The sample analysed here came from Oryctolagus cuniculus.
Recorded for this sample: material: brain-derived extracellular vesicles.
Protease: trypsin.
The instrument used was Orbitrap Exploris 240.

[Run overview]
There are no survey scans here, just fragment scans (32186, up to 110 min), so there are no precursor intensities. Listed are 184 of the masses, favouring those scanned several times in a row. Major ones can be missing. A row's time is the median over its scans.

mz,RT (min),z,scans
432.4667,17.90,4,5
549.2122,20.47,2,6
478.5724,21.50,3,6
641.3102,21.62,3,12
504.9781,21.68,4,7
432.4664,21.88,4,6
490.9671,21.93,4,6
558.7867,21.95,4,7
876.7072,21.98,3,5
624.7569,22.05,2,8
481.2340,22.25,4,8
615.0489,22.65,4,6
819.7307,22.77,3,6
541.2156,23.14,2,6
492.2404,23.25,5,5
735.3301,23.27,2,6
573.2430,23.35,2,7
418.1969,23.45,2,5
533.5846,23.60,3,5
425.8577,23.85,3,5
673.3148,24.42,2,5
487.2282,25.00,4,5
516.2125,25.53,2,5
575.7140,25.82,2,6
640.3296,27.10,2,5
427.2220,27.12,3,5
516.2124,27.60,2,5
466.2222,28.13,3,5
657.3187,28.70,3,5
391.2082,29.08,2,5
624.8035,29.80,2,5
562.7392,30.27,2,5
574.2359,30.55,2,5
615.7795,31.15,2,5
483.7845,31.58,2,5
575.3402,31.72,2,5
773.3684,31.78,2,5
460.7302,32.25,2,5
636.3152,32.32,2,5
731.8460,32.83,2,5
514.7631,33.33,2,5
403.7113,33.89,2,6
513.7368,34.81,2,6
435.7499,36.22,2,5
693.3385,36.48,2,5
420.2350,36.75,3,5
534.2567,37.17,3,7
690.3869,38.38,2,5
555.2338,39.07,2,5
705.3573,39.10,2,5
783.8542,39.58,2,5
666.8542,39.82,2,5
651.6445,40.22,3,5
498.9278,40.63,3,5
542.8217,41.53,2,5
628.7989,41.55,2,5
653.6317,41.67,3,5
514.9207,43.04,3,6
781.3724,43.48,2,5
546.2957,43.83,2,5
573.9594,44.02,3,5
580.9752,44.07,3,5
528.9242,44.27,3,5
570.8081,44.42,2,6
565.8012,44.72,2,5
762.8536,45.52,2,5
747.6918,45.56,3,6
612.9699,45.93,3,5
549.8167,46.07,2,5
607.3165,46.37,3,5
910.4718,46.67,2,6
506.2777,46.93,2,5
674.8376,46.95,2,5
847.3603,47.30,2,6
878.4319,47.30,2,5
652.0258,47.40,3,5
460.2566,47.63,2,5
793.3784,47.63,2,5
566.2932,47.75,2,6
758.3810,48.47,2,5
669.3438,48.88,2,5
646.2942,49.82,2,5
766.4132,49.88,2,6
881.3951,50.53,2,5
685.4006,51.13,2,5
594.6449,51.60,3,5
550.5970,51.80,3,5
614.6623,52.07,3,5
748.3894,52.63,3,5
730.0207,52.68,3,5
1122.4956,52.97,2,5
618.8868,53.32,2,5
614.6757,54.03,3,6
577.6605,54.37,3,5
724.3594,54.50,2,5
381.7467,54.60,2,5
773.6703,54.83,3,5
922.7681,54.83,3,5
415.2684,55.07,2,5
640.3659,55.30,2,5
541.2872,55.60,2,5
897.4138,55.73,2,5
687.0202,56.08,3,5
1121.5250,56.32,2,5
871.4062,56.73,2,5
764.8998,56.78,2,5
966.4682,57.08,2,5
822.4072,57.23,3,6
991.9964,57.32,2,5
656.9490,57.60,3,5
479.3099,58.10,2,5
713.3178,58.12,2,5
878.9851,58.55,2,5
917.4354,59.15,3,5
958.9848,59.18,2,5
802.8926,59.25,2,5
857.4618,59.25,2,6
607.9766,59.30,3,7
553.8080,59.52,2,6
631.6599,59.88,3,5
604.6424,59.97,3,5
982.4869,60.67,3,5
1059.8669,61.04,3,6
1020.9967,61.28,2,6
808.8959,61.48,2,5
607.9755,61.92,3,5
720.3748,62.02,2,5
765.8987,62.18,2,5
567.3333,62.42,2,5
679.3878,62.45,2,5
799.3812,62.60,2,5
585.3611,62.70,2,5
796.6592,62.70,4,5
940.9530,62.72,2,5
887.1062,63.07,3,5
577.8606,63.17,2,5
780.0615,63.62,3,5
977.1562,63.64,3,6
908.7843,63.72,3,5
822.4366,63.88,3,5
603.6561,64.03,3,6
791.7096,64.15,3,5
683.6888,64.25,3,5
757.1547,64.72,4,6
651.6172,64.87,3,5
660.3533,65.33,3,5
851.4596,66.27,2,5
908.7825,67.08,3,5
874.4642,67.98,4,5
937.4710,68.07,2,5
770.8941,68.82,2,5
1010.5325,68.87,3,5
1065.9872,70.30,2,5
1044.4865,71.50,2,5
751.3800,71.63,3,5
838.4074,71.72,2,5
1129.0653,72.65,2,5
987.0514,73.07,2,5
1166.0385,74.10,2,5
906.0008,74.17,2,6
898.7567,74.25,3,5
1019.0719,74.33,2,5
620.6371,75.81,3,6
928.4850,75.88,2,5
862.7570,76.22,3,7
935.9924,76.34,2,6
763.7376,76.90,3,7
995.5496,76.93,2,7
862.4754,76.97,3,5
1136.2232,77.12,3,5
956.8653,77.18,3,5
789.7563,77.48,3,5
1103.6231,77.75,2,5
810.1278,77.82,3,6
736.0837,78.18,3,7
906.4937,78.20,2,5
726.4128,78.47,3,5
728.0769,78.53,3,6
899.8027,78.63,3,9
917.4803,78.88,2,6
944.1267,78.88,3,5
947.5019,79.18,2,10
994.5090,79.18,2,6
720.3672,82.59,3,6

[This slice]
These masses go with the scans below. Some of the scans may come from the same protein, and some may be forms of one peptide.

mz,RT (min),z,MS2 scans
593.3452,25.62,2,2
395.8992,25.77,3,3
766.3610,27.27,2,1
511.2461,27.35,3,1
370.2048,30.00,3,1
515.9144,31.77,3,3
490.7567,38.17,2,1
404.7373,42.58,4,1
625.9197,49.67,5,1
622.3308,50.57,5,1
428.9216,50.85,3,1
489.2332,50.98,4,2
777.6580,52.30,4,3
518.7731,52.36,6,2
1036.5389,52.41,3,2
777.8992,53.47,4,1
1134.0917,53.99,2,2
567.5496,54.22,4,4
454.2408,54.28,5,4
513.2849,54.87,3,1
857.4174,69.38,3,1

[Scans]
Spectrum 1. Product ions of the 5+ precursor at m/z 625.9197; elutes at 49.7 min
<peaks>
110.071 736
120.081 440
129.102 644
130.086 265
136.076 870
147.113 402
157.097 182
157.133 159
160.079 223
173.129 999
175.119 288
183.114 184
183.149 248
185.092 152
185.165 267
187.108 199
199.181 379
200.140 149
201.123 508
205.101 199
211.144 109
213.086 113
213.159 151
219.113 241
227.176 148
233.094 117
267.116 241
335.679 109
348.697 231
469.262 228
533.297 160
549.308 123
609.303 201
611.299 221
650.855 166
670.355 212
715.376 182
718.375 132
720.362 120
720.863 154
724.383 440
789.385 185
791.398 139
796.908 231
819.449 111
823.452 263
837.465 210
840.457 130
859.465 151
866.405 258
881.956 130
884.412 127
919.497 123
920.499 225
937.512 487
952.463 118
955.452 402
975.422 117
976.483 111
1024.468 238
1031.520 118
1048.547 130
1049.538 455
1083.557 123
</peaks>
Marked peaks:
mz,ion
147.113,y1
533.297,y5
670.355,y6
335.679,y6^2
840.457,y8
937.512,y9
469.262,y9^2
227.176,b2
611.299,b5
724.383,b6
837.465,b7
129.102,y1-18
130.086,y1-17
919.497,y9-18
819.449,b7-18
199.181,a2
110.071,imm H
120.081,imm F
Rank 1: LLSHC(+57.02)LLVTMANHHPSEFTPAVHASLDK
Assignment confidence: 90%
Source protein: a variant or close relative of Hemoglobin subunit alpha-1/2 (P01948)

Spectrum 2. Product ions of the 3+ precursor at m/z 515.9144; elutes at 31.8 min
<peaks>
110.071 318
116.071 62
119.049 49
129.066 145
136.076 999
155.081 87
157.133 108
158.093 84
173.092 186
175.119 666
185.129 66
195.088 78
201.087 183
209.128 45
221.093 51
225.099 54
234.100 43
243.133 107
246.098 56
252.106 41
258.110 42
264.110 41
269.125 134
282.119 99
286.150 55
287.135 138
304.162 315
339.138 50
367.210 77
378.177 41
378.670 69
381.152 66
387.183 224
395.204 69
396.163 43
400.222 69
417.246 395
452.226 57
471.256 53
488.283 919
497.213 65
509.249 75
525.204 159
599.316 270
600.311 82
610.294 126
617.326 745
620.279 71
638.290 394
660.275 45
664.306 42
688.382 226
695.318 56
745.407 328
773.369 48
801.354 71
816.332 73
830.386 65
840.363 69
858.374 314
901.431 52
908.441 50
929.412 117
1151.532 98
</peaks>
Marked peaks:
mz,ion
175.119,y1
304.162,y2
417.246,y3
209.128,y3^2
488.283,y4
617.326,y5
908.441,y8
1151.532,y11
395.204,b4
452.226,b5
509.249,b6
638.290,b7
801.354,b8
858.374,b9
929.412,b10
158.093,y1-17
286.150,y2-18
287.135,y2-17
400.222,y3-17
471.256,y4-17
599.316,y5-18
620.279,b7-18
840.363,b9-18
367.210,a4
610.294,a7
773.369,parent^2
129.066,GA internal
157.133,AL-28 internal
173.092,AE-28 internal
185.129,AL internal
195.088,HG internal
201.087,AE internal
221.093,YG internal
225.099,SH internal
243.133,LE internal
258.110,GAE internal
264.110,GSH-18 internal
282.119,GSH internal
381.152,HGGE internal
110.071,imm H
136.076,imm Y
Rank 1: IGSHGGEYGAEALER
Assignment confidence: 99%
Source protein: a variant or close relative of Hemoglobin subunit alpha-1/2 (P01948)

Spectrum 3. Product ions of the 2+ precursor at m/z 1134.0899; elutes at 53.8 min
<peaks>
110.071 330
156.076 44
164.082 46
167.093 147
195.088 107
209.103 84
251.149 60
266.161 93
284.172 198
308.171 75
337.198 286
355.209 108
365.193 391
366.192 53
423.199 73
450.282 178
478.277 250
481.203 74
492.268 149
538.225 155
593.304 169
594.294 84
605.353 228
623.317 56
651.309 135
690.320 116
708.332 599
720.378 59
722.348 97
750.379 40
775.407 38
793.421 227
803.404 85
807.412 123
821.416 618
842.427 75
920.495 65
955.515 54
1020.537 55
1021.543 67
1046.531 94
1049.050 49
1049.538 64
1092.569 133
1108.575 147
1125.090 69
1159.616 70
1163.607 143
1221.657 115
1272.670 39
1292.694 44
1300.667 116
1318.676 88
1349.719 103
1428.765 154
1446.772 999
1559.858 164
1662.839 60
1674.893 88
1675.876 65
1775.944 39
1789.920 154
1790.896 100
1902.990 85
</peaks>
Marked peaks:
mz,ion
284.172,y2
355.209,y3
492.268,y4
605.353,y5
720.378,y6
807.412,y7
920.495,y8
1021.543,y9
1108.575,y10
1221.657,y11
1292.694,y12
1349.719,y13
1446.772,y14
1559.858,y15
1674.893,y16
1789.920,y17
1902.990,y18
1020.537,y19^2
1049.050,y20^2
365.193,b4
478.277,b5
593.304,b6
708.332,b7
821.416,b8
1046.531,b11
1159.616,b12
1662.839,b17
266.161,y2-18
337.198,y3-18
1428.765,y14-18
690.320,b7-18
803.404,b8-18
450.282,a5
793.421,a8
1125.090,parent-18^2
167.093,GH-28 internal
195.088,GH internal
209.103,HA internal
251.149,HL internal
308.171,GHL internal
423.199,GHLD internal
481.203,HLDD internal
110.071,imm H
Rank 1: AVGHLDDLPGALSTLSDLHAHK
Assignment confidence: 99%
Source protein: Hemoglobin subunit alpha-1/2 (P01948) (or a close relative)

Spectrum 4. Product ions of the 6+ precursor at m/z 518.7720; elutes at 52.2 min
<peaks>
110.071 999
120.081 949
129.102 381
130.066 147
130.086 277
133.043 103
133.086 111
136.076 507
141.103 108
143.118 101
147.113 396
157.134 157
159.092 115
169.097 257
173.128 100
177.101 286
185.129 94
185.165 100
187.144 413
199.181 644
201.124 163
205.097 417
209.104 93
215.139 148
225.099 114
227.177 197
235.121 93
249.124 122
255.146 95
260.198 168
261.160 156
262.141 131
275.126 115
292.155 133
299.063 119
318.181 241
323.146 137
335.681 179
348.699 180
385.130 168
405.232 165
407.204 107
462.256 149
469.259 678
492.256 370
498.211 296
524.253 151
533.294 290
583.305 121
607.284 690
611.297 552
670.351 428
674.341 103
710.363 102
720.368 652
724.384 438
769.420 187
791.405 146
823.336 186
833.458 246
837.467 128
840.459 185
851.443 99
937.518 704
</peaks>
Marked peaks:
mz,ion
147.113,y1
262.141,y2
462.256,y4
533.294,y5
670.351,y6
335.681,y6^2
769.420,y7
840.459,y8
937.518,y9
469.259,y9^2
227.177,b2
611.297,b5
724.384,b6
837.467,b7
129.102,y1-18
130.086,y1-17
199.181,a2
583.305,a5
141.103,PA-28 internal
157.134,LA-28 internal
169.097,PA internal
173.128,LS-28 internal
185.129,LA internal
187.144,TL-28 internal
201.124,LS internal
209.104,HA internal
215.139,TL internal
225.099,SH internal
235.121,HP internal
249.124,FT internal
275.126,HH internal
323.146,ANH internal
385.130,SHC(+57.02) internal
498.211,LSHC(+57.02) internal
110.071,imm H
120.081,imm F
133.043,imm C(cam)
Rank 1: LLSHC(+57.02)LLVTLANHHPSEFTPAVHASLDK
Assignment confidence: 90%
Source protein: Hemoglobin subunit alpha-1/2 (P01948) (or a close relative)
Likely also present: GFLIDGYPR, charge 2, m/z 519.27; its peaks: b2 205.097, b3 318.181, y4 492.256, y5 607.284, y6 720.368, y7 833.458

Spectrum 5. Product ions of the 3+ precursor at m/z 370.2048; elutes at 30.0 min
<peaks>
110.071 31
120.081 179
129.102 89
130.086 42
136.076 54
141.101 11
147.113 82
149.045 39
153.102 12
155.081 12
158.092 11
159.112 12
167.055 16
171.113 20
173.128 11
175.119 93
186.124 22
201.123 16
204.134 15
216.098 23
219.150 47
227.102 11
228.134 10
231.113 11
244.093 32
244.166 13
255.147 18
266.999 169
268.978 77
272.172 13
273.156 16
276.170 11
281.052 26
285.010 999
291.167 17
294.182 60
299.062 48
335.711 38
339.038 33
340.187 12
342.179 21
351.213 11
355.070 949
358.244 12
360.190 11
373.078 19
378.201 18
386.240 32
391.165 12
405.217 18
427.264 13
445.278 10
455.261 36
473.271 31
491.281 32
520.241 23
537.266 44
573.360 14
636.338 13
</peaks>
Marked peaks:
mz,ion
147.113,y1
294.182,y2
537.266,y4
636.338,y5
186.124,b2
273.156,b3
386.240,b4
473.271,b5
129.102,y1-18
130.086,y1-17
276.170,y2-18
405.217,y3-18
520.241,y4-17
255.147,b3-18
455.261,b5-18
228.134,b5-18^2
358.244,a4
445.278,a5
120.081,imm F
Rank 1: KGSLSVNEFK
Assignment confidence: 99%
Source protein: Protein S100-A13 (S100A13, G1SI83)

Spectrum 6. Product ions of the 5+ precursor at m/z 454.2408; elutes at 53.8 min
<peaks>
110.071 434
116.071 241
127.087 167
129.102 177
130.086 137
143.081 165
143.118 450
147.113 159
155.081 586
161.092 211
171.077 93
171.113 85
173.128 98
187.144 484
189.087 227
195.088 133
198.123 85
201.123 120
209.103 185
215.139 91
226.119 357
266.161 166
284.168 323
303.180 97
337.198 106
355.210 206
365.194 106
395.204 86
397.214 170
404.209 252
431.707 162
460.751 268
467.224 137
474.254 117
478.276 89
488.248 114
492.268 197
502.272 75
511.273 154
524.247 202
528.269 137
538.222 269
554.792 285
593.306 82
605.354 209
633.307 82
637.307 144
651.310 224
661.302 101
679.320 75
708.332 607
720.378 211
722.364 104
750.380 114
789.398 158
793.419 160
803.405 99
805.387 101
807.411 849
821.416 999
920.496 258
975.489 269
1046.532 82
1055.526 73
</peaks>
The same neutral mass as scan 3, at another charge and at about the same time. The peaks in common include scan 3's b11, y2, y3, y4, y5, y6, y7 and y8.
Marked peaks:
mz,ion
147.113,y1
284.168,y2
355.210,y3
492.268,y4
605.354,y5
303.180,y5^2
720.378,y6
807.411,y7
404.209,y7^2
920.496,y8
460.751,y8^2
511.273,y9^2
554.792,y10^2
171.113,b2
365.194,b4
478.276,b5
593.306,b6
708.332,b7
821.416,b8
975.489,b10
488.248,b10^2
1046.532,b11
129.102,y1-18
130.086,y1-17
266.161,y2-18
337.198,y3-18
474.254,y4-18
789.398,y7-18
395.204,y7-18^2
502.272,y9-18^2
803.405,b8-18
143.118,a2
793.419,a8
127.087,PG-28 internal
155.081,PG internal
161.092,ST-28 internal
171.077,ST-18 internal
173.128,LS-28 internal
187.144,TL-28 internal
189.087,ST internal
195.088,GH internal
201.123,LS internal
209.103,HA internal
215.139,TL internal
226.119,PGA internal
110.071,imm H
Rank 1: AVGHLDDLPGALSTLSDLHAHK
Assignment confidence: 99%
Source protein: Hemoglobin subunit alpha-1/2 (P01948) (or a close relative)

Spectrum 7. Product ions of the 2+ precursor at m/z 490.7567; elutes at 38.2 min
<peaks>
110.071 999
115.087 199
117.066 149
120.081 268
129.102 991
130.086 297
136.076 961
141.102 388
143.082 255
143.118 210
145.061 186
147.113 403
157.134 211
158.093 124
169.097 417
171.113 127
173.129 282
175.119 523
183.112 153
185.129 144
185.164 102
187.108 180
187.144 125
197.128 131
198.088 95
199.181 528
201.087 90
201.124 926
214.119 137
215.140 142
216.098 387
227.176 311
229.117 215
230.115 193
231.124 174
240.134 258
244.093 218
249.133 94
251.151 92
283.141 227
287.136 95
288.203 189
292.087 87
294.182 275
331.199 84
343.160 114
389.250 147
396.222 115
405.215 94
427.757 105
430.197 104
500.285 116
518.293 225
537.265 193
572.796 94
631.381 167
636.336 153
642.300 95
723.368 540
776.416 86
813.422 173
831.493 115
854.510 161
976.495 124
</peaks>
Compared with scan 5, the neutral mass is about 128.09 Da lighter. The peaks in common include that scan's y1, y2, y4 and y5. Shifted by that mass: scan 5's b3 to 145.061 (b2 here).
Marked peaks:
mz,ion
147.113,y1
294.182,y2
537.265,y4
636.336,y5
723.368,y6
145.061,b2
129.102,y1-18
130.086,y1-17
405.215,y3-18
240.134,b3-18
117.066,a2
120.081,imm F
Rank 1: GSLSVNEFK
Assignment confidence: 99%
Source protein: Protein S100-A13 (S100A13, G1SI83)

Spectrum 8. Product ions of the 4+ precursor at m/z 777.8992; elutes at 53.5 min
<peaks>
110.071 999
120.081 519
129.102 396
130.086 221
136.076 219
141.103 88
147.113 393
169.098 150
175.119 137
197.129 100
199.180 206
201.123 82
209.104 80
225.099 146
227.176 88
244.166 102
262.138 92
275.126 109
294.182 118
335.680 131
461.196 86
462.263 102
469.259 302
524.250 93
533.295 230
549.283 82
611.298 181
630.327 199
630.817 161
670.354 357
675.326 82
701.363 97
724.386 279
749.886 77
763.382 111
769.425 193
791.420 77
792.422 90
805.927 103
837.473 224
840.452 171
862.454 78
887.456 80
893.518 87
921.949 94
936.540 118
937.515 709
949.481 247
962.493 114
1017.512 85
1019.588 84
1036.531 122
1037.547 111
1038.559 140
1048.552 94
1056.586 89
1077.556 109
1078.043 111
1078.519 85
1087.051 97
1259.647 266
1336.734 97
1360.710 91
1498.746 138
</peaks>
Relative to scan 4, this peptide measures about 0.98 Da heavier. Recurring here: that scan's y4, y5, y6, y6^2, y7, y8, y9 and y9^2.
Marked peaks:
mz,ion
147.113,y1
262.138,y2
462.263,y4
533.295,y5
670.354,y6
335.680,y6^2
769.425,y7
840.452,y8
937.515,y9
469.259,y9^2
1038.559,y10
701.363,y13^2
1498.746,y14
749.886,y14^2
1036.531,y19^2
1087.051,y20^2
227.176,b2
611.298,b5
724.386,b6
837.473,b7
936.540,b8
1336.734,b12
805.927,b14^2
962.493,b17^2
129.102,y1-18
130.086,y1-17
1078.519,y20-17^2
1019.588,b9-18
1077.556,b19-18^2
1078.043,b19-17^2
199.180,a2
141.103,PA-28 internal
169.098,PA internal
201.123,LS internal
209.104,HA internal
225.099,SH internal
275.126,HH internal
110.071,imm H
120.081,imm F
Rank 1: LLSHC(+57.02)LLVTLAN(+0.98)HHPSEFTPAVHASLDK
Assignment confidence: 95%
Source protein: Hemoglobin subunit alpha-1/2 (P01948) (or a close relative)

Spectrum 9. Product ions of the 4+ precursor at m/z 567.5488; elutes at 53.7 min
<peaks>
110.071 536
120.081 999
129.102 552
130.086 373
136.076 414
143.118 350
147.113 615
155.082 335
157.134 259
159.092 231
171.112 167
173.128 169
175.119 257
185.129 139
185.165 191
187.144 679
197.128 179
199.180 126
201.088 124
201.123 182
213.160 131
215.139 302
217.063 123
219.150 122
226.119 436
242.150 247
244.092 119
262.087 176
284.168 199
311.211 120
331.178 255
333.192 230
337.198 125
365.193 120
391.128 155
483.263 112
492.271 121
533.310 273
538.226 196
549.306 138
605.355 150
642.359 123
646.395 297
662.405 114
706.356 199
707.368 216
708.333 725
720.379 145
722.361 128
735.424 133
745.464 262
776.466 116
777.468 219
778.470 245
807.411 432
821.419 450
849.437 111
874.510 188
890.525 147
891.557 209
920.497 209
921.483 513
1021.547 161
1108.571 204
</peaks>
The same neutral mass as scan 3, at another charge and at about the same time. Recurring here: that scan's y2, y4, y5, y6, y7, y8, y9 and y10.
Marked peaks:
mz,ion
147.113,y1
284.168,y2
492.271,y4
605.355,y5
720.379,y6
807.411,y7
920.497,y8
1021.547,y9
1108.571,y10
171.112,b2
365.193,b4
708.333,b7
821.419,b8
129.102,y1-18
130.086,y1-17
337.198,y3-18
143.118,a2
226.119,PGA internal
242.150,GAL internal
110.071,imm H
Rank 1: AVGHLDDLPGALSTLSDLHAHK
Assignment confidence: 99%
Source protein: Hemoglobin subunit alpha-1/2 (P01948) (or a close relative)
Likely also present: M(+15.99)NEVISLWK, charge 2, m/z 568.29; its peaks: b2 262.087, y2 333.192, b3 391.128, y4 533.310, y5 646.395, y6 745.464

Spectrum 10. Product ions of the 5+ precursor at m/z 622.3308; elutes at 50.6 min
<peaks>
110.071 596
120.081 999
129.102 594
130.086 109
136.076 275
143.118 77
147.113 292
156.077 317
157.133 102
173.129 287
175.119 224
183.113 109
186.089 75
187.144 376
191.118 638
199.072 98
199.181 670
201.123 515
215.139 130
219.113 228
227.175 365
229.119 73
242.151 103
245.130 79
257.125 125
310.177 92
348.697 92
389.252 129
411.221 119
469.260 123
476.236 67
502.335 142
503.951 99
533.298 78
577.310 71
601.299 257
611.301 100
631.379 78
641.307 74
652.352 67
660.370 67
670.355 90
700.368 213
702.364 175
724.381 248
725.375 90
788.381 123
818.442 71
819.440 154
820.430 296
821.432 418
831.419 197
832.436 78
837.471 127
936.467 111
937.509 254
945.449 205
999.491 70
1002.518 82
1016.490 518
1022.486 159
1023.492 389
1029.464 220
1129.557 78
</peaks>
Same neutral mass as scan 4, at another charge, but 2 min earlier. The peaks in common include that scan's b5, b6, b7, y1, y5, y6, y9 and y9^2.
Marked peaks:
mz,ion
147.113,y1
533.298,y5
670.355,y6
937.509,y9
469.260,y9^2
227.175,b2
611.301,b5
724.381,b6
837.471,b7
129.102,y1-18
130.086,y1-17
652.352,y6-18
199.181,a2
110.071,imm H
120.081,imm F
Rank 1: LLSHC(+57.02)LLVTLANHHPSEFTPAVHASLDK
Assignment confidence: 90%
Source protein: Hemoglobin subunit alpha-1/2 (P01948) (or a close relative)
Likely also present: LLANMVYQYK, charge 2, m/z 621.83; its peaks: y2 310.177, y4 601.299, y5 700.368, y7 945.449, y8 1016.490

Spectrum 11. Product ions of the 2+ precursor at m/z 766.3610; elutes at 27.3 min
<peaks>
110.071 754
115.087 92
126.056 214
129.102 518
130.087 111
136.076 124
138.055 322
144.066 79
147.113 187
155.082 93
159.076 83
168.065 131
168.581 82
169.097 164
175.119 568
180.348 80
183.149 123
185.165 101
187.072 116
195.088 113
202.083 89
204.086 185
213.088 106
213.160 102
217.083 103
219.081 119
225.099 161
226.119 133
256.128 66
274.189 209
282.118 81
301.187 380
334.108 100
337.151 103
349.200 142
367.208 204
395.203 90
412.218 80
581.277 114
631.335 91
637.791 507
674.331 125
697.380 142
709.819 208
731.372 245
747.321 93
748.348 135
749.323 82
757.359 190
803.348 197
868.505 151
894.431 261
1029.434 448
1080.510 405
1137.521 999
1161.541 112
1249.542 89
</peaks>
Marked peaks:
mz,ion
175.119,y1
731.372,y7
894.431,y8
1080.510,y10
1137.521,y11
637.791,y12^2
709.819,y14^2
395.203,b4
367.208,a4
757.359,parent-18^2
282.118,GSH internal
110.071,imm H
136.076,imm Y
Rank 1: IGSHGGEYGAEAVER
Assignment confidence: 99%
Source protein: Hemoglobin subunit alpha-1/2 (P01948) (or a close relative)

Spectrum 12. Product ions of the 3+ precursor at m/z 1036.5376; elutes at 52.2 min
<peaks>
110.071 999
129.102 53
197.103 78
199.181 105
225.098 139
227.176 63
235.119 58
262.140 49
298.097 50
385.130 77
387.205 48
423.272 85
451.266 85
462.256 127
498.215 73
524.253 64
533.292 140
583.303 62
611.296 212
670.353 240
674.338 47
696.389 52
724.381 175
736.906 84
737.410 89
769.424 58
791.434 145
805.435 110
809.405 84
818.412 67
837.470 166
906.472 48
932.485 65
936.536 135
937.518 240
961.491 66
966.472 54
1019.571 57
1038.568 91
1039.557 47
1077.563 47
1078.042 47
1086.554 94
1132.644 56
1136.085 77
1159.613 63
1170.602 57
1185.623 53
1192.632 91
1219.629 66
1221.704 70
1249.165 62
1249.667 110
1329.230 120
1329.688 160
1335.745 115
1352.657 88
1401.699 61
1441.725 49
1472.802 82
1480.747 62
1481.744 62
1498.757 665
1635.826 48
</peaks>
Same neutral mass as scan 4, in a different charge state and at about the same time. The peaks in common include that scan's b6, b7, y2, y4, y5, y6, y7 and y9.
Marked peaks:
mz,ion
262.140,y2
462.256,y4
533.292,y5
670.353,y6
769.424,y7
937.518,y9
1038.568,y10
1185.623,y11
1401.699,y13
1498.757,y14
1635.826,y15
818.412,y15^2
1086.554,y20^2
1136.085,y21^2
1192.632,y22^2
1249.165,y23^2
227.176,b2
451.266,b4
611.296,b5
724.381,b6
837.470,b7
936.536,b8
1221.704,b11
1335.745,b12
1472.802,b13
736.906,b13^2
805.435,b14^2
1219.629,b22^2
129.102,y1-18
1480.747,y14-18
1481.744,y14-17
809.405,y15-18^2
1078.042,y20-17^2
1019.571,b9-18
1132.644,b10-18
1077.563,b19-17^2
199.181,a2
423.272,a4
583.303,a5
696.389,a6
197.103,SH-28 internal
225.098,SH internal
235.119,HP internal
298.097,HC(+57.02) internal
385.130,SHC(+57.02) internal
387.205,C(+57.02)LL internal
498.215,LSHC(+57.02) internal
110.071,imm H
737.410,b13^2 M+1
1249.667,y23^2 M+1
Rank 1: LLSHC(+57.02)LLVTLANHHPSEFTPAVHASLDK
Assignment confidence: 99%
Source protein: Hemoglobin subunit alpha-1/2 (P01948) (or a close relative)

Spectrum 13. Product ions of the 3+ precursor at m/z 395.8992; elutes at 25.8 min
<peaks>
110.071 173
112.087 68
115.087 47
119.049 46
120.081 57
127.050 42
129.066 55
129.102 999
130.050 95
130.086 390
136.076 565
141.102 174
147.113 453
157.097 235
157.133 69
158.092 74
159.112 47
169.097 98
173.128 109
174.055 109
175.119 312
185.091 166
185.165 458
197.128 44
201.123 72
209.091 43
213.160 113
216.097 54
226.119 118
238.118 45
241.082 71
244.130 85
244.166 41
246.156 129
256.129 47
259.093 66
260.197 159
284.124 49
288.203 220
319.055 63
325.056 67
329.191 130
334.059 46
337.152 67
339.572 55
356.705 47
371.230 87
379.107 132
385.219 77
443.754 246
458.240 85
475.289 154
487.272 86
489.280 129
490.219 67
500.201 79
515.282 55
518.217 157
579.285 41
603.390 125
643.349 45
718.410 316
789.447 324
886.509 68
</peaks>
Marked peaks:
mz,ion
147.113,y1
260.197,y2
475.289,y4
718.410,y6
789.447,y7
443.754,y8^2
487.272,y9^2
213.160,b2
129.102,y1-18
130.086,y1-17
185.165,a2
238.118,SPA-18 internal
256.129,SPA internal
284.124,PAD internal
Rank 1: VLSPADKTNIK
Assignment confidence: 99%
Source protein: Hemoglobin subunit alpha-1/2 (P01948) (or a close relative)

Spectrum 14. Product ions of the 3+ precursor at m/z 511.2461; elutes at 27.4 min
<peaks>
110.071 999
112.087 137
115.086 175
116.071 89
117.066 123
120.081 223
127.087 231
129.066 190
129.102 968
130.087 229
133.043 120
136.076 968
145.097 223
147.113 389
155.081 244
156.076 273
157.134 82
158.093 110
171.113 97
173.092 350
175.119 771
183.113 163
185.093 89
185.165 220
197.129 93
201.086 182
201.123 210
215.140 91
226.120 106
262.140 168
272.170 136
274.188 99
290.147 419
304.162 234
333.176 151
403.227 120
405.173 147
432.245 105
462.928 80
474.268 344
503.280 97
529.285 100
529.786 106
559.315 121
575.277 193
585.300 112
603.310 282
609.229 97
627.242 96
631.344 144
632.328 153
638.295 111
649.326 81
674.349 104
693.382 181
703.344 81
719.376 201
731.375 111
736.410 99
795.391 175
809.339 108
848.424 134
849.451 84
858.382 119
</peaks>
Marked peaks:
mz,ion
175.119,y1
304.162,y2
403.227,y3
474.268,y4
603.310,y5
674.349,y6
731.375,y7
171.113,b2
638.295,b7
858.382,b9
158.093,y1-17
585.300,y5-18
110.071,imm H
112.087,imm R-17
136.076,imm Y
Rank 1: IGSHGGEYGAEAVER
Assignment confidence: 90%
Source protein: Hemoglobin subunit alpha-1/2 (P01948) (or a close relative)
Likely also present: ATEGMVVADK, charge 2, m/z 510.75; its peaks: y1 147.113, b2 173.092, y2 262.140, y3 333.176, y4 432.245, y7 719.376, y8 848.424

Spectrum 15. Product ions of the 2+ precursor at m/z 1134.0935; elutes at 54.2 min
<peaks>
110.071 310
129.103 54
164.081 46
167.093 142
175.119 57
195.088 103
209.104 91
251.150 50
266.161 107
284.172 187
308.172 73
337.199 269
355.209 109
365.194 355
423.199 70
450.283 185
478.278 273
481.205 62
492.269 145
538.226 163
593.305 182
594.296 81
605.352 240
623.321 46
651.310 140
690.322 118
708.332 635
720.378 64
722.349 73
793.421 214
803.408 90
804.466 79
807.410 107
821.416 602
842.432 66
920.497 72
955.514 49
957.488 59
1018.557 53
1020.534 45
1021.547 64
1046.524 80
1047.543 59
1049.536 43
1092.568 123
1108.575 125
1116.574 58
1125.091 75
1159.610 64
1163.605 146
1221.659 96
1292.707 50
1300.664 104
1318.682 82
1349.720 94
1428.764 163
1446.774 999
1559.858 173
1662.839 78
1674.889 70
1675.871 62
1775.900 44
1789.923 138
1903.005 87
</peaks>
Same neutral mass as scan 6, at another charge and at about the same time. The peaks in common include scan 6's b11, y2, y3, y4, y5, y6, y7 and y8.
Marked peaks:
mz,ion
284.172,y2
355.209,y3
492.269,y4
605.352,y5
720.378,y6
807.410,y7
920.497,y8
1021.547,y9
1108.575,y10
1221.659,y11
1292.707,y12
1349.720,y13
1446.774,y14
1559.858,y15
1674.889,y16
1789.923,y17
1903.005,y18
1020.534,y19^2
365.194,b4
478.278,b5
593.305,b6
708.332,b7
821.416,b8
1046.524,b11
1159.610,b12
1662.839,b17
129.103,y1-18
266.161,y2-18
337.199,y3-18
1428.764,y14-18
690.322,b7-18
803.408,b8-18
957.488,b10-18
450.283,a5
793.421,a8
1125.091,parent-18^2
167.093,GH-28 internal
195.088,GH internal
209.104,HA internal
251.150,HL internal
308.172,GHL internal
423.199,GHLD internal
481.205,HLDD internal
110.071,imm H
Rank 1: AVGHLDDLPGALSTLSDLHAHK
Assignment confidence: 99%
Source protein: Hemoglobin subunit alpha-1/2 (P01948) (or a close relative)

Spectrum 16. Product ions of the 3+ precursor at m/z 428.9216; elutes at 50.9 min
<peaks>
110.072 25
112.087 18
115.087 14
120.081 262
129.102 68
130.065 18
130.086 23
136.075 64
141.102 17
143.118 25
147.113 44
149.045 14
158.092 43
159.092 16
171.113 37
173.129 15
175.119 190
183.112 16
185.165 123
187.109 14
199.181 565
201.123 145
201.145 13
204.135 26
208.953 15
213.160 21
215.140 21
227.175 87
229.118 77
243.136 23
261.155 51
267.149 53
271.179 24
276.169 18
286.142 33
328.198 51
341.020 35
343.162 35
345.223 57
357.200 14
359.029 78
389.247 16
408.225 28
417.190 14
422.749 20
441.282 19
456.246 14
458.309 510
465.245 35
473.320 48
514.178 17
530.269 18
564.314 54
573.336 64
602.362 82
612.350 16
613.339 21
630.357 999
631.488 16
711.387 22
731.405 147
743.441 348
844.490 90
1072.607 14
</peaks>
Marked peaks:
mz,ion
175.119,y1
473.320,y4
602.362,y5
731.405,y6
844.490,y7
422.749,y7^2
1072.607,y9
213.160,b2
158.092,y1-17
357.200,y6-18^2
185.165,a2
112.087,imm R-17
Rank 1: LVDLLEEGLKR
Assignment confidence: 99%
Source protein: Arginine--tRNA ligase, cytoplasmic (RARS1, G1TA11)
Likely also present: FFVGFGGK, charge 2, m/z 429.73; its peaks: y1 147.113, y2 204.135, y3 261.155, y4 408.225, y5 465.245, y6 564.314, y7 711.387

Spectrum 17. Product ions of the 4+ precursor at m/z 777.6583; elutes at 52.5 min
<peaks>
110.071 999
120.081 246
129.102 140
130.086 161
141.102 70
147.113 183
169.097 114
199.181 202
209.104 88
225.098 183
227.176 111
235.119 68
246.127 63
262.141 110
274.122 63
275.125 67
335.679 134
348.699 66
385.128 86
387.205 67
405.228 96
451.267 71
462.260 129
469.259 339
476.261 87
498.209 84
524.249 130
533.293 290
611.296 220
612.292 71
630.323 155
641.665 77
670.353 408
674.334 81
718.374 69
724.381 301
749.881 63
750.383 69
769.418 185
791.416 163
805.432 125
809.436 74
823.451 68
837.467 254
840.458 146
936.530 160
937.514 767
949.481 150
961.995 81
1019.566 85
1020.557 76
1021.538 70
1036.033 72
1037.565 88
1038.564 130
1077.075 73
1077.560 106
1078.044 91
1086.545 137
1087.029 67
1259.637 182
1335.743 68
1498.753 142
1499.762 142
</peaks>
The same neutral mass as scan 12, at another charge and at about the same time. Recurring here: that scan's y4, y5, y6, y7, y9, y10, y14 and y20^2.
Marked peaks:
mz,ion
147.113,y1
262.141,y2
462.260,y4
533.293,y5
670.353,y6
335.679,y6^2
769.418,y7
840.458,y8
937.514,y9
469.259,y9^2
1038.564,y10
1498.753,y14
749.881,y14^2
1036.033,y19^2
1086.545,y20^2
227.176,b2
451.267,b4
611.296,b5
724.381,b6
837.467,b7
936.530,b8
1335.743,b12
805.432,b14^2
961.995,b17^2
641.665,b17^3
129.102,y1-18
130.086,y1-17
1020.557,y10-18
1021.538,y10-17
1078.044,y20-17^2
1019.566,b9-18
199.181,a2
141.102,PA-28 internal
169.097,PA internal
209.104,HA internal
225.098,SH internal
235.119,HP internal
246.127,C(+57.02)L-28 internal
274.122,C(+57.02)L internal
275.125,HH internal
385.128,SHC(+57.02) internal
387.205,C(+57.02)LL internal
405.228,PAVH internal
476.261,PAVHA internal
498.209,LSHC(+57.02) internal
110.071,imm H
120.081,imm F
750.383,y14^2 M+1
1499.762,y14 M+1
Rank 1: LLSHC(+57.02)LLVTLANHHPSEFTPAVHASLDK
Assignment confidence: 99%
Source protein: Hemoglobin subunit alpha-1/2 (P01948) (or a close relative)

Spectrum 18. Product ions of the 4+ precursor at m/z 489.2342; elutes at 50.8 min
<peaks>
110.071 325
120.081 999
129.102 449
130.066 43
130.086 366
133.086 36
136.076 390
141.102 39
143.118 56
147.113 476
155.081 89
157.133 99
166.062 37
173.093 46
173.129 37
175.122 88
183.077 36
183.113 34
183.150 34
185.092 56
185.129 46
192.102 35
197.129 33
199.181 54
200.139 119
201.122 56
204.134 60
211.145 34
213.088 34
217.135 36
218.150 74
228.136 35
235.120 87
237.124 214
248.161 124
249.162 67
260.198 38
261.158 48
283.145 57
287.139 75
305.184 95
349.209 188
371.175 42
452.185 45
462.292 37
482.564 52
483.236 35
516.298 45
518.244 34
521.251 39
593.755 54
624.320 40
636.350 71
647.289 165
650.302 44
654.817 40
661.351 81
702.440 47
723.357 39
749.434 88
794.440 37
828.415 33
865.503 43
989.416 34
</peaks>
Marked peaks:
mz,ion
147.113,y1
260.198,y2
661.351,y6
654.817,y11^2
482.564,y12^3
647.289,b10^2
129.102,y1-18
130.086,y1-17
237.124,a2
235.120,PH internal
110.071,imm H
120.081,imm F
136.076,imm Y
Rank 1: TYFPHFDFTHGSEQIK
Assignment confidence: 90%
Source protein: Hemoglobin subunit alpha-1/2 (P01948) (or a close relative)

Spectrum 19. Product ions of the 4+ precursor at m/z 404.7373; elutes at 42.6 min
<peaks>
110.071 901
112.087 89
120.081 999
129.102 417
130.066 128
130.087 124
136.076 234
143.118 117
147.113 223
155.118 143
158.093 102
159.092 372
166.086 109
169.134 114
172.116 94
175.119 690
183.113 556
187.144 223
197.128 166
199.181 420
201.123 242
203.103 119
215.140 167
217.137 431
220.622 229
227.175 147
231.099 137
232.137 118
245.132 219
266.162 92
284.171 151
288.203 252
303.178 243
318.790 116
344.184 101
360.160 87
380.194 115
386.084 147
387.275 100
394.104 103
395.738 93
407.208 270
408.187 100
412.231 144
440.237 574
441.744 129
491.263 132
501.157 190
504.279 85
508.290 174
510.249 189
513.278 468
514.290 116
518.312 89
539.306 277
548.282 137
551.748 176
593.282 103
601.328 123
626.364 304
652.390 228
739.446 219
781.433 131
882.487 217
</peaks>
Marked peaks:
mz,ion
175.119,y1
440.237,y3
220.622,y3^2
539.306,y4
158.093,y1-17
110.071,imm H
112.087,imm R-17
Rank 1: AQKGPGLSKPLVQHR
Assignment confidence: 60%
Source protein: Storkhead box 1 (STOX1, G1SII2), if the peptide is right
Likely also present: EVMILITGAHK, charge 3, m/z 404.57; its peaks: y1 147.113, y2 284.171, b3 360.160, y4 412.231, y5 513.278, y6 626.364, y7 739.446

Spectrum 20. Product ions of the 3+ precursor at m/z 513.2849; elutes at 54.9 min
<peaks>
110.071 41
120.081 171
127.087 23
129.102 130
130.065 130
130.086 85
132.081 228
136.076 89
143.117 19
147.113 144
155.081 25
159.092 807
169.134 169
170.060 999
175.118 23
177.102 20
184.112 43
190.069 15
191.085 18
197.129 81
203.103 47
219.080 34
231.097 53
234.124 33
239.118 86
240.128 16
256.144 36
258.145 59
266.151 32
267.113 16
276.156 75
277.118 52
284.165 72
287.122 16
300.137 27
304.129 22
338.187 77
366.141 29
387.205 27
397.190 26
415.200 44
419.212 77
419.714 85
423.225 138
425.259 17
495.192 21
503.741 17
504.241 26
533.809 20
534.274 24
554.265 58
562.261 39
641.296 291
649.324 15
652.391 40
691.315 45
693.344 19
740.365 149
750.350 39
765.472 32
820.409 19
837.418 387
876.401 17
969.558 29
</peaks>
Marked peaks:
mz,ion
175.118,y1
425.259,y3
652.391,y5
765.472,y6
969.558,y8
533.809,y9^2
231.097,b2
203.103,a2
110.071,imm H
120.081,imm F
Rank 1: TEIAGPGFINIHLR
Assignment confidence: 90%
Source protein: Arginine--tRNA ligase, cytoplasmic (RARS1, G1TA11)
Likely also present: WPVSMFEK, charge 2, m/z 512.25; its peaks: y1 147.113, y2 276.156, y3 423.225, y4 554.265, y5 641.296, y6 740.365, y7 837.418

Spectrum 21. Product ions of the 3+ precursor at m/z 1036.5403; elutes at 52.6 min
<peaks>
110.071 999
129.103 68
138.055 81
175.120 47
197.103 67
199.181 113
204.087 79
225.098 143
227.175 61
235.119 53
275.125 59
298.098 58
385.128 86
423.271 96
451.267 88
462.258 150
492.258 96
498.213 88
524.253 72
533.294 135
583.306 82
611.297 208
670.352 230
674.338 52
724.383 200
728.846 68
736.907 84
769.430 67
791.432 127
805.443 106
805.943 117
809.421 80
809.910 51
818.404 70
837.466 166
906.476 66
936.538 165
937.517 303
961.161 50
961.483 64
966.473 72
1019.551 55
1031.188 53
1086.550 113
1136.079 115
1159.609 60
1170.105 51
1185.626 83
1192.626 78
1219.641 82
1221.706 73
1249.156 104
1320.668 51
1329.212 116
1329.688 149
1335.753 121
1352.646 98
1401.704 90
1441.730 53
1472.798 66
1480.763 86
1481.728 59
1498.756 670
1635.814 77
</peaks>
Same neutral mass as scan 17, at another charge and at about the same time. Recurring here: that scan's b14^2, y4, y5, y6, y7, y9, y14 and y20^2.
Marked peaks:
mz,ion
462.258,y4
533.294,y5
670.352,y6
769.430,y7
937.517,y9
1185.626,y11
1401.704,y13
1498.756,y14
1635.814,y15
818.404,y15^2
1086.550,y20^2
1136.079,y21^2
1192.626,y22^2
1249.156,y23^2
227.175,b2
451.267,b4
611.297,b5
724.383,b6
837.466,b7
936.538,b8
1221.706,b11
1335.753,b12
1472.798,b13
736.907,b13^2
805.443,b14^2
1170.105,b21^2
1219.641,b22^2
129.103,y1-18
1480.763,y14-18
1481.728,y14-17
1320.668,y24-17^2
199.181,a2
423.271,a4
583.306,a5
197.103,SH-28 internal
225.098,SH internal
235.119,HP internal
275.125,HH internal
298.098,HC(+57.02) internal
385.128,SHC(+57.02) internal
498.213,LSHC(+57.02) internal
110.071,imm H
805.943,b14^2 M+1
Rank 1: LLSHC(+57.02)LLVTLANHHPSEFTPAVHASLDK
Assignment confidence: 99%
Source protein: Hemoglobin subunit alpha-1/2 (P01948) (or a close relative)

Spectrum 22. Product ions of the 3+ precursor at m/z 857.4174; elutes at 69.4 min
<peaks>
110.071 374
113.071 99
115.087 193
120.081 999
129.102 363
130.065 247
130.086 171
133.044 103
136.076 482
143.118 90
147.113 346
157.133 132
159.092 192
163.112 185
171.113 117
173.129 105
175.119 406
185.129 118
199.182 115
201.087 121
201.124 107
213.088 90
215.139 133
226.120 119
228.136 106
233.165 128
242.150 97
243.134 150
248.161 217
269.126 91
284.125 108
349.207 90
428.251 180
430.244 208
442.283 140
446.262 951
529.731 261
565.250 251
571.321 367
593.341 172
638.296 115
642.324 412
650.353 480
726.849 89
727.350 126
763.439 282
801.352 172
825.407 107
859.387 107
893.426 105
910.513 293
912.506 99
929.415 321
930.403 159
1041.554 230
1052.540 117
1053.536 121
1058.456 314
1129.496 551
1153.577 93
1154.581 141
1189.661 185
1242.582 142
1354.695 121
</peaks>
Marked peaks:
mz,ion
147.113,y1
248.161,y2
349.207,y3
446.262,y4
650.353,y6
763.439,y7
910.513,y8
171.113,b2
638.296,b7
801.352,b8
929.415,b10
1058.456,b11
529.731,b11^2
1129.496,b12
565.250,b12^2
129.102,y1-18
130.086,y1-17
428.251,y4-18
143.118,a2
201.087,AE internal
110.071,imm H
120.081,imm F
136.076,imm Y
Rank 1: IGSHGGEYGAEAVERM(+15.99)FLGFPTTK
Assignment confidence: 99%
Source protein: Hemoglobin subunit alpha-1/2 (P01948) (or a close relative)

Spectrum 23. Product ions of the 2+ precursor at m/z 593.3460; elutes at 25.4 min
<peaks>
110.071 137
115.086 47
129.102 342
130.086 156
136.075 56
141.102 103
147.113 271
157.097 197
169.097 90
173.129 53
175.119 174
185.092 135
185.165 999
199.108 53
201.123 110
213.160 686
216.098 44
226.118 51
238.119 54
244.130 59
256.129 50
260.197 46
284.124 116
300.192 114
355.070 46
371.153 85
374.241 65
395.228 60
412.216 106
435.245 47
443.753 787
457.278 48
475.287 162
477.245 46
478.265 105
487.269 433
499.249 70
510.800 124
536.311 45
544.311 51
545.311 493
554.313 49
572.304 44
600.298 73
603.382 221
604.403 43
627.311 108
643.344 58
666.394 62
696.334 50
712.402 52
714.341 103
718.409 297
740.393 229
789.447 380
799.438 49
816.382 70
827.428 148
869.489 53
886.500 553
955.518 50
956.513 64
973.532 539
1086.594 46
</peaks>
The same neutral mass as scan 13, at another charge and at about the same time. The peaks in common include scan 13's b2, y1, y2, y4, y6, y7, y8^2 and y9^2.
Marked peaks:
mz,ion
147.113,y1
260.197,y2
374.241,y3
475.287,y4
603.382,y5
718.409,y6
789.447,y7
395.228,y7^2
886.500,y8
443.753,y8^2
973.532,y9
487.269,y9^2
213.160,b2
300.192,b3
129.102,y1-18
130.086,y1-17
457.278,y4-18
955.518,y9-18
956.513,y9-17
478.265,y9-18^2
185.165,a2
141.102,PA-28 internal
157.097,SP-28 internal
169.097,PA internal
173.129,LS-28 internal
185.092,SP internal
201.123,LS internal
216.098,TN internal
238.119,SPA-18 internal
244.130,DK internal
256.129,SPA internal
284.124,PAD internal
371.153,SPAD internal
412.216,PADK internal
627.311,PADKTN internal
Rank 1: VLSPADKTNIK
Assignment confidence: 99%
Source protein: Hemoglobin subunit alpha-1/2 (P01948) (or a close relative)

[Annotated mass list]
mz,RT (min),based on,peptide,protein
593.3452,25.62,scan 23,VLSPADKTNIK,Hemoglobin subunit alpha-1/2 (P01948) (or a close relative)
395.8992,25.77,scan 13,VLSPADKTNIK,Hemoglobin subunit alpha-1/2 (P01948) (or a close relative)
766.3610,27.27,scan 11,IGSHGGEYGAEAVER,Hemoglobin subunit alpha-1/2 (P01948) (or a close relative)
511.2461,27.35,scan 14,IGSHGGEYGAEAVER,Hemoglobin subunit alpha-1/2 (P01948) (or a close relative)
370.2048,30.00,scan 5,KGSLSVNEFK,S100A13
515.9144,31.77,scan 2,IGSHGGEYGAEALER,a variant or close relative of Hemoglobin subunit alpha-1/2 (P01948)
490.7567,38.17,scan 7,GSLSVNEFK,S100A13
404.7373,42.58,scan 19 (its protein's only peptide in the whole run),AQKGPGLSKPLVQHR (uncertain),"STOX1, if the peptide is right (rests on one peptide)"
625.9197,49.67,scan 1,LLSHC(+57.02)LLVTMANHHPSEFTPAVHASLDK,a variant or close relative of Hemoglobin subunit alpha-1/2 (P01948)
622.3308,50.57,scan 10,LLSHC(+57.02)LLVTLANHHPSEFTPAVHASLDK,Hemoglobin subunit alpha-1/2 (P01948) (or a close relative)
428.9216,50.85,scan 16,LVDLLEEGLKR,RARS1
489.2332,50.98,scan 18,TYFPHFDFTHGSEQIK,Hemoglobin subunit alpha-1/2 (P01948) (or a close relative)
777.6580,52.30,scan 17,LLSHC(+57.02)LLVTLANHHPSEFTPAVHASLDK,Hemoglobin subunit alpha-1/2 (P01948) (or a close relative)
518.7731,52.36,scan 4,LLSHC(+57.02)LLVTLANHHPSEFTPAVHASLDK,Hemoglobin subunit alpha-1/2 (P01948) (or a close relative)
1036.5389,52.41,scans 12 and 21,LLSHC(+57.02)LLVTLANHHPSEFTPAVHASLDK,Hemoglobin subunit alpha-1/2 (P01948) (or a close relative)
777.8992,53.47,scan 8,LLSHC(+57.02)LLVTLAN(+0.98)HHPSEFTPAVHASLDK,Hemoglobin subunit alpha-1/2 (P01948) (or a close relative)
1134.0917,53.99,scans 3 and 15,AVGHLDDLPGALSTLSDLHAHK,Hemoglobin subunit alpha-1/2 (P01948) (or a close relative)
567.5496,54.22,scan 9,AVGHLDDLPGALSTLSDLHAHK,Hemoglobin subunit alpha-1/2 (P01948) (or a close relative)
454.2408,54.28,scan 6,AVGHLDDLPGALSTLSDLHAHK,Hemoglobin subunit alpha-1/2 (P01948) (or a close relative)
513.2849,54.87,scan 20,TEIAGPGFINIHLR,RARS1
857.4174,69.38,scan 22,IGSHGGEYGAEAVERM(+15.99)FLGFPTTK,Hemoglobin subunit alpha-1/2 (P01948) (or a close relative)

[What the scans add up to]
- Scans 1, 2, 3, 4, 6, 8, 9, 10, 11, 12, 13, 14, 15, 17, 18, 21, 22 and 23: 8 peptides of Hemoglobin subunit alpha-1/2 (P01948) or of its close relatives.
- Scans 5 and 7: 2 peptides of Protein S100-A13 (S100A13, G1SI83). These scans cover residues 30-39 of its 98 residues.
- Scans 16 and 20: 2 peptides of Arginine--tRNA ligase, cytoplasmic (RARS1, G1TA11). These scans cover residues 154-167 and 462-472 of its 660 residues.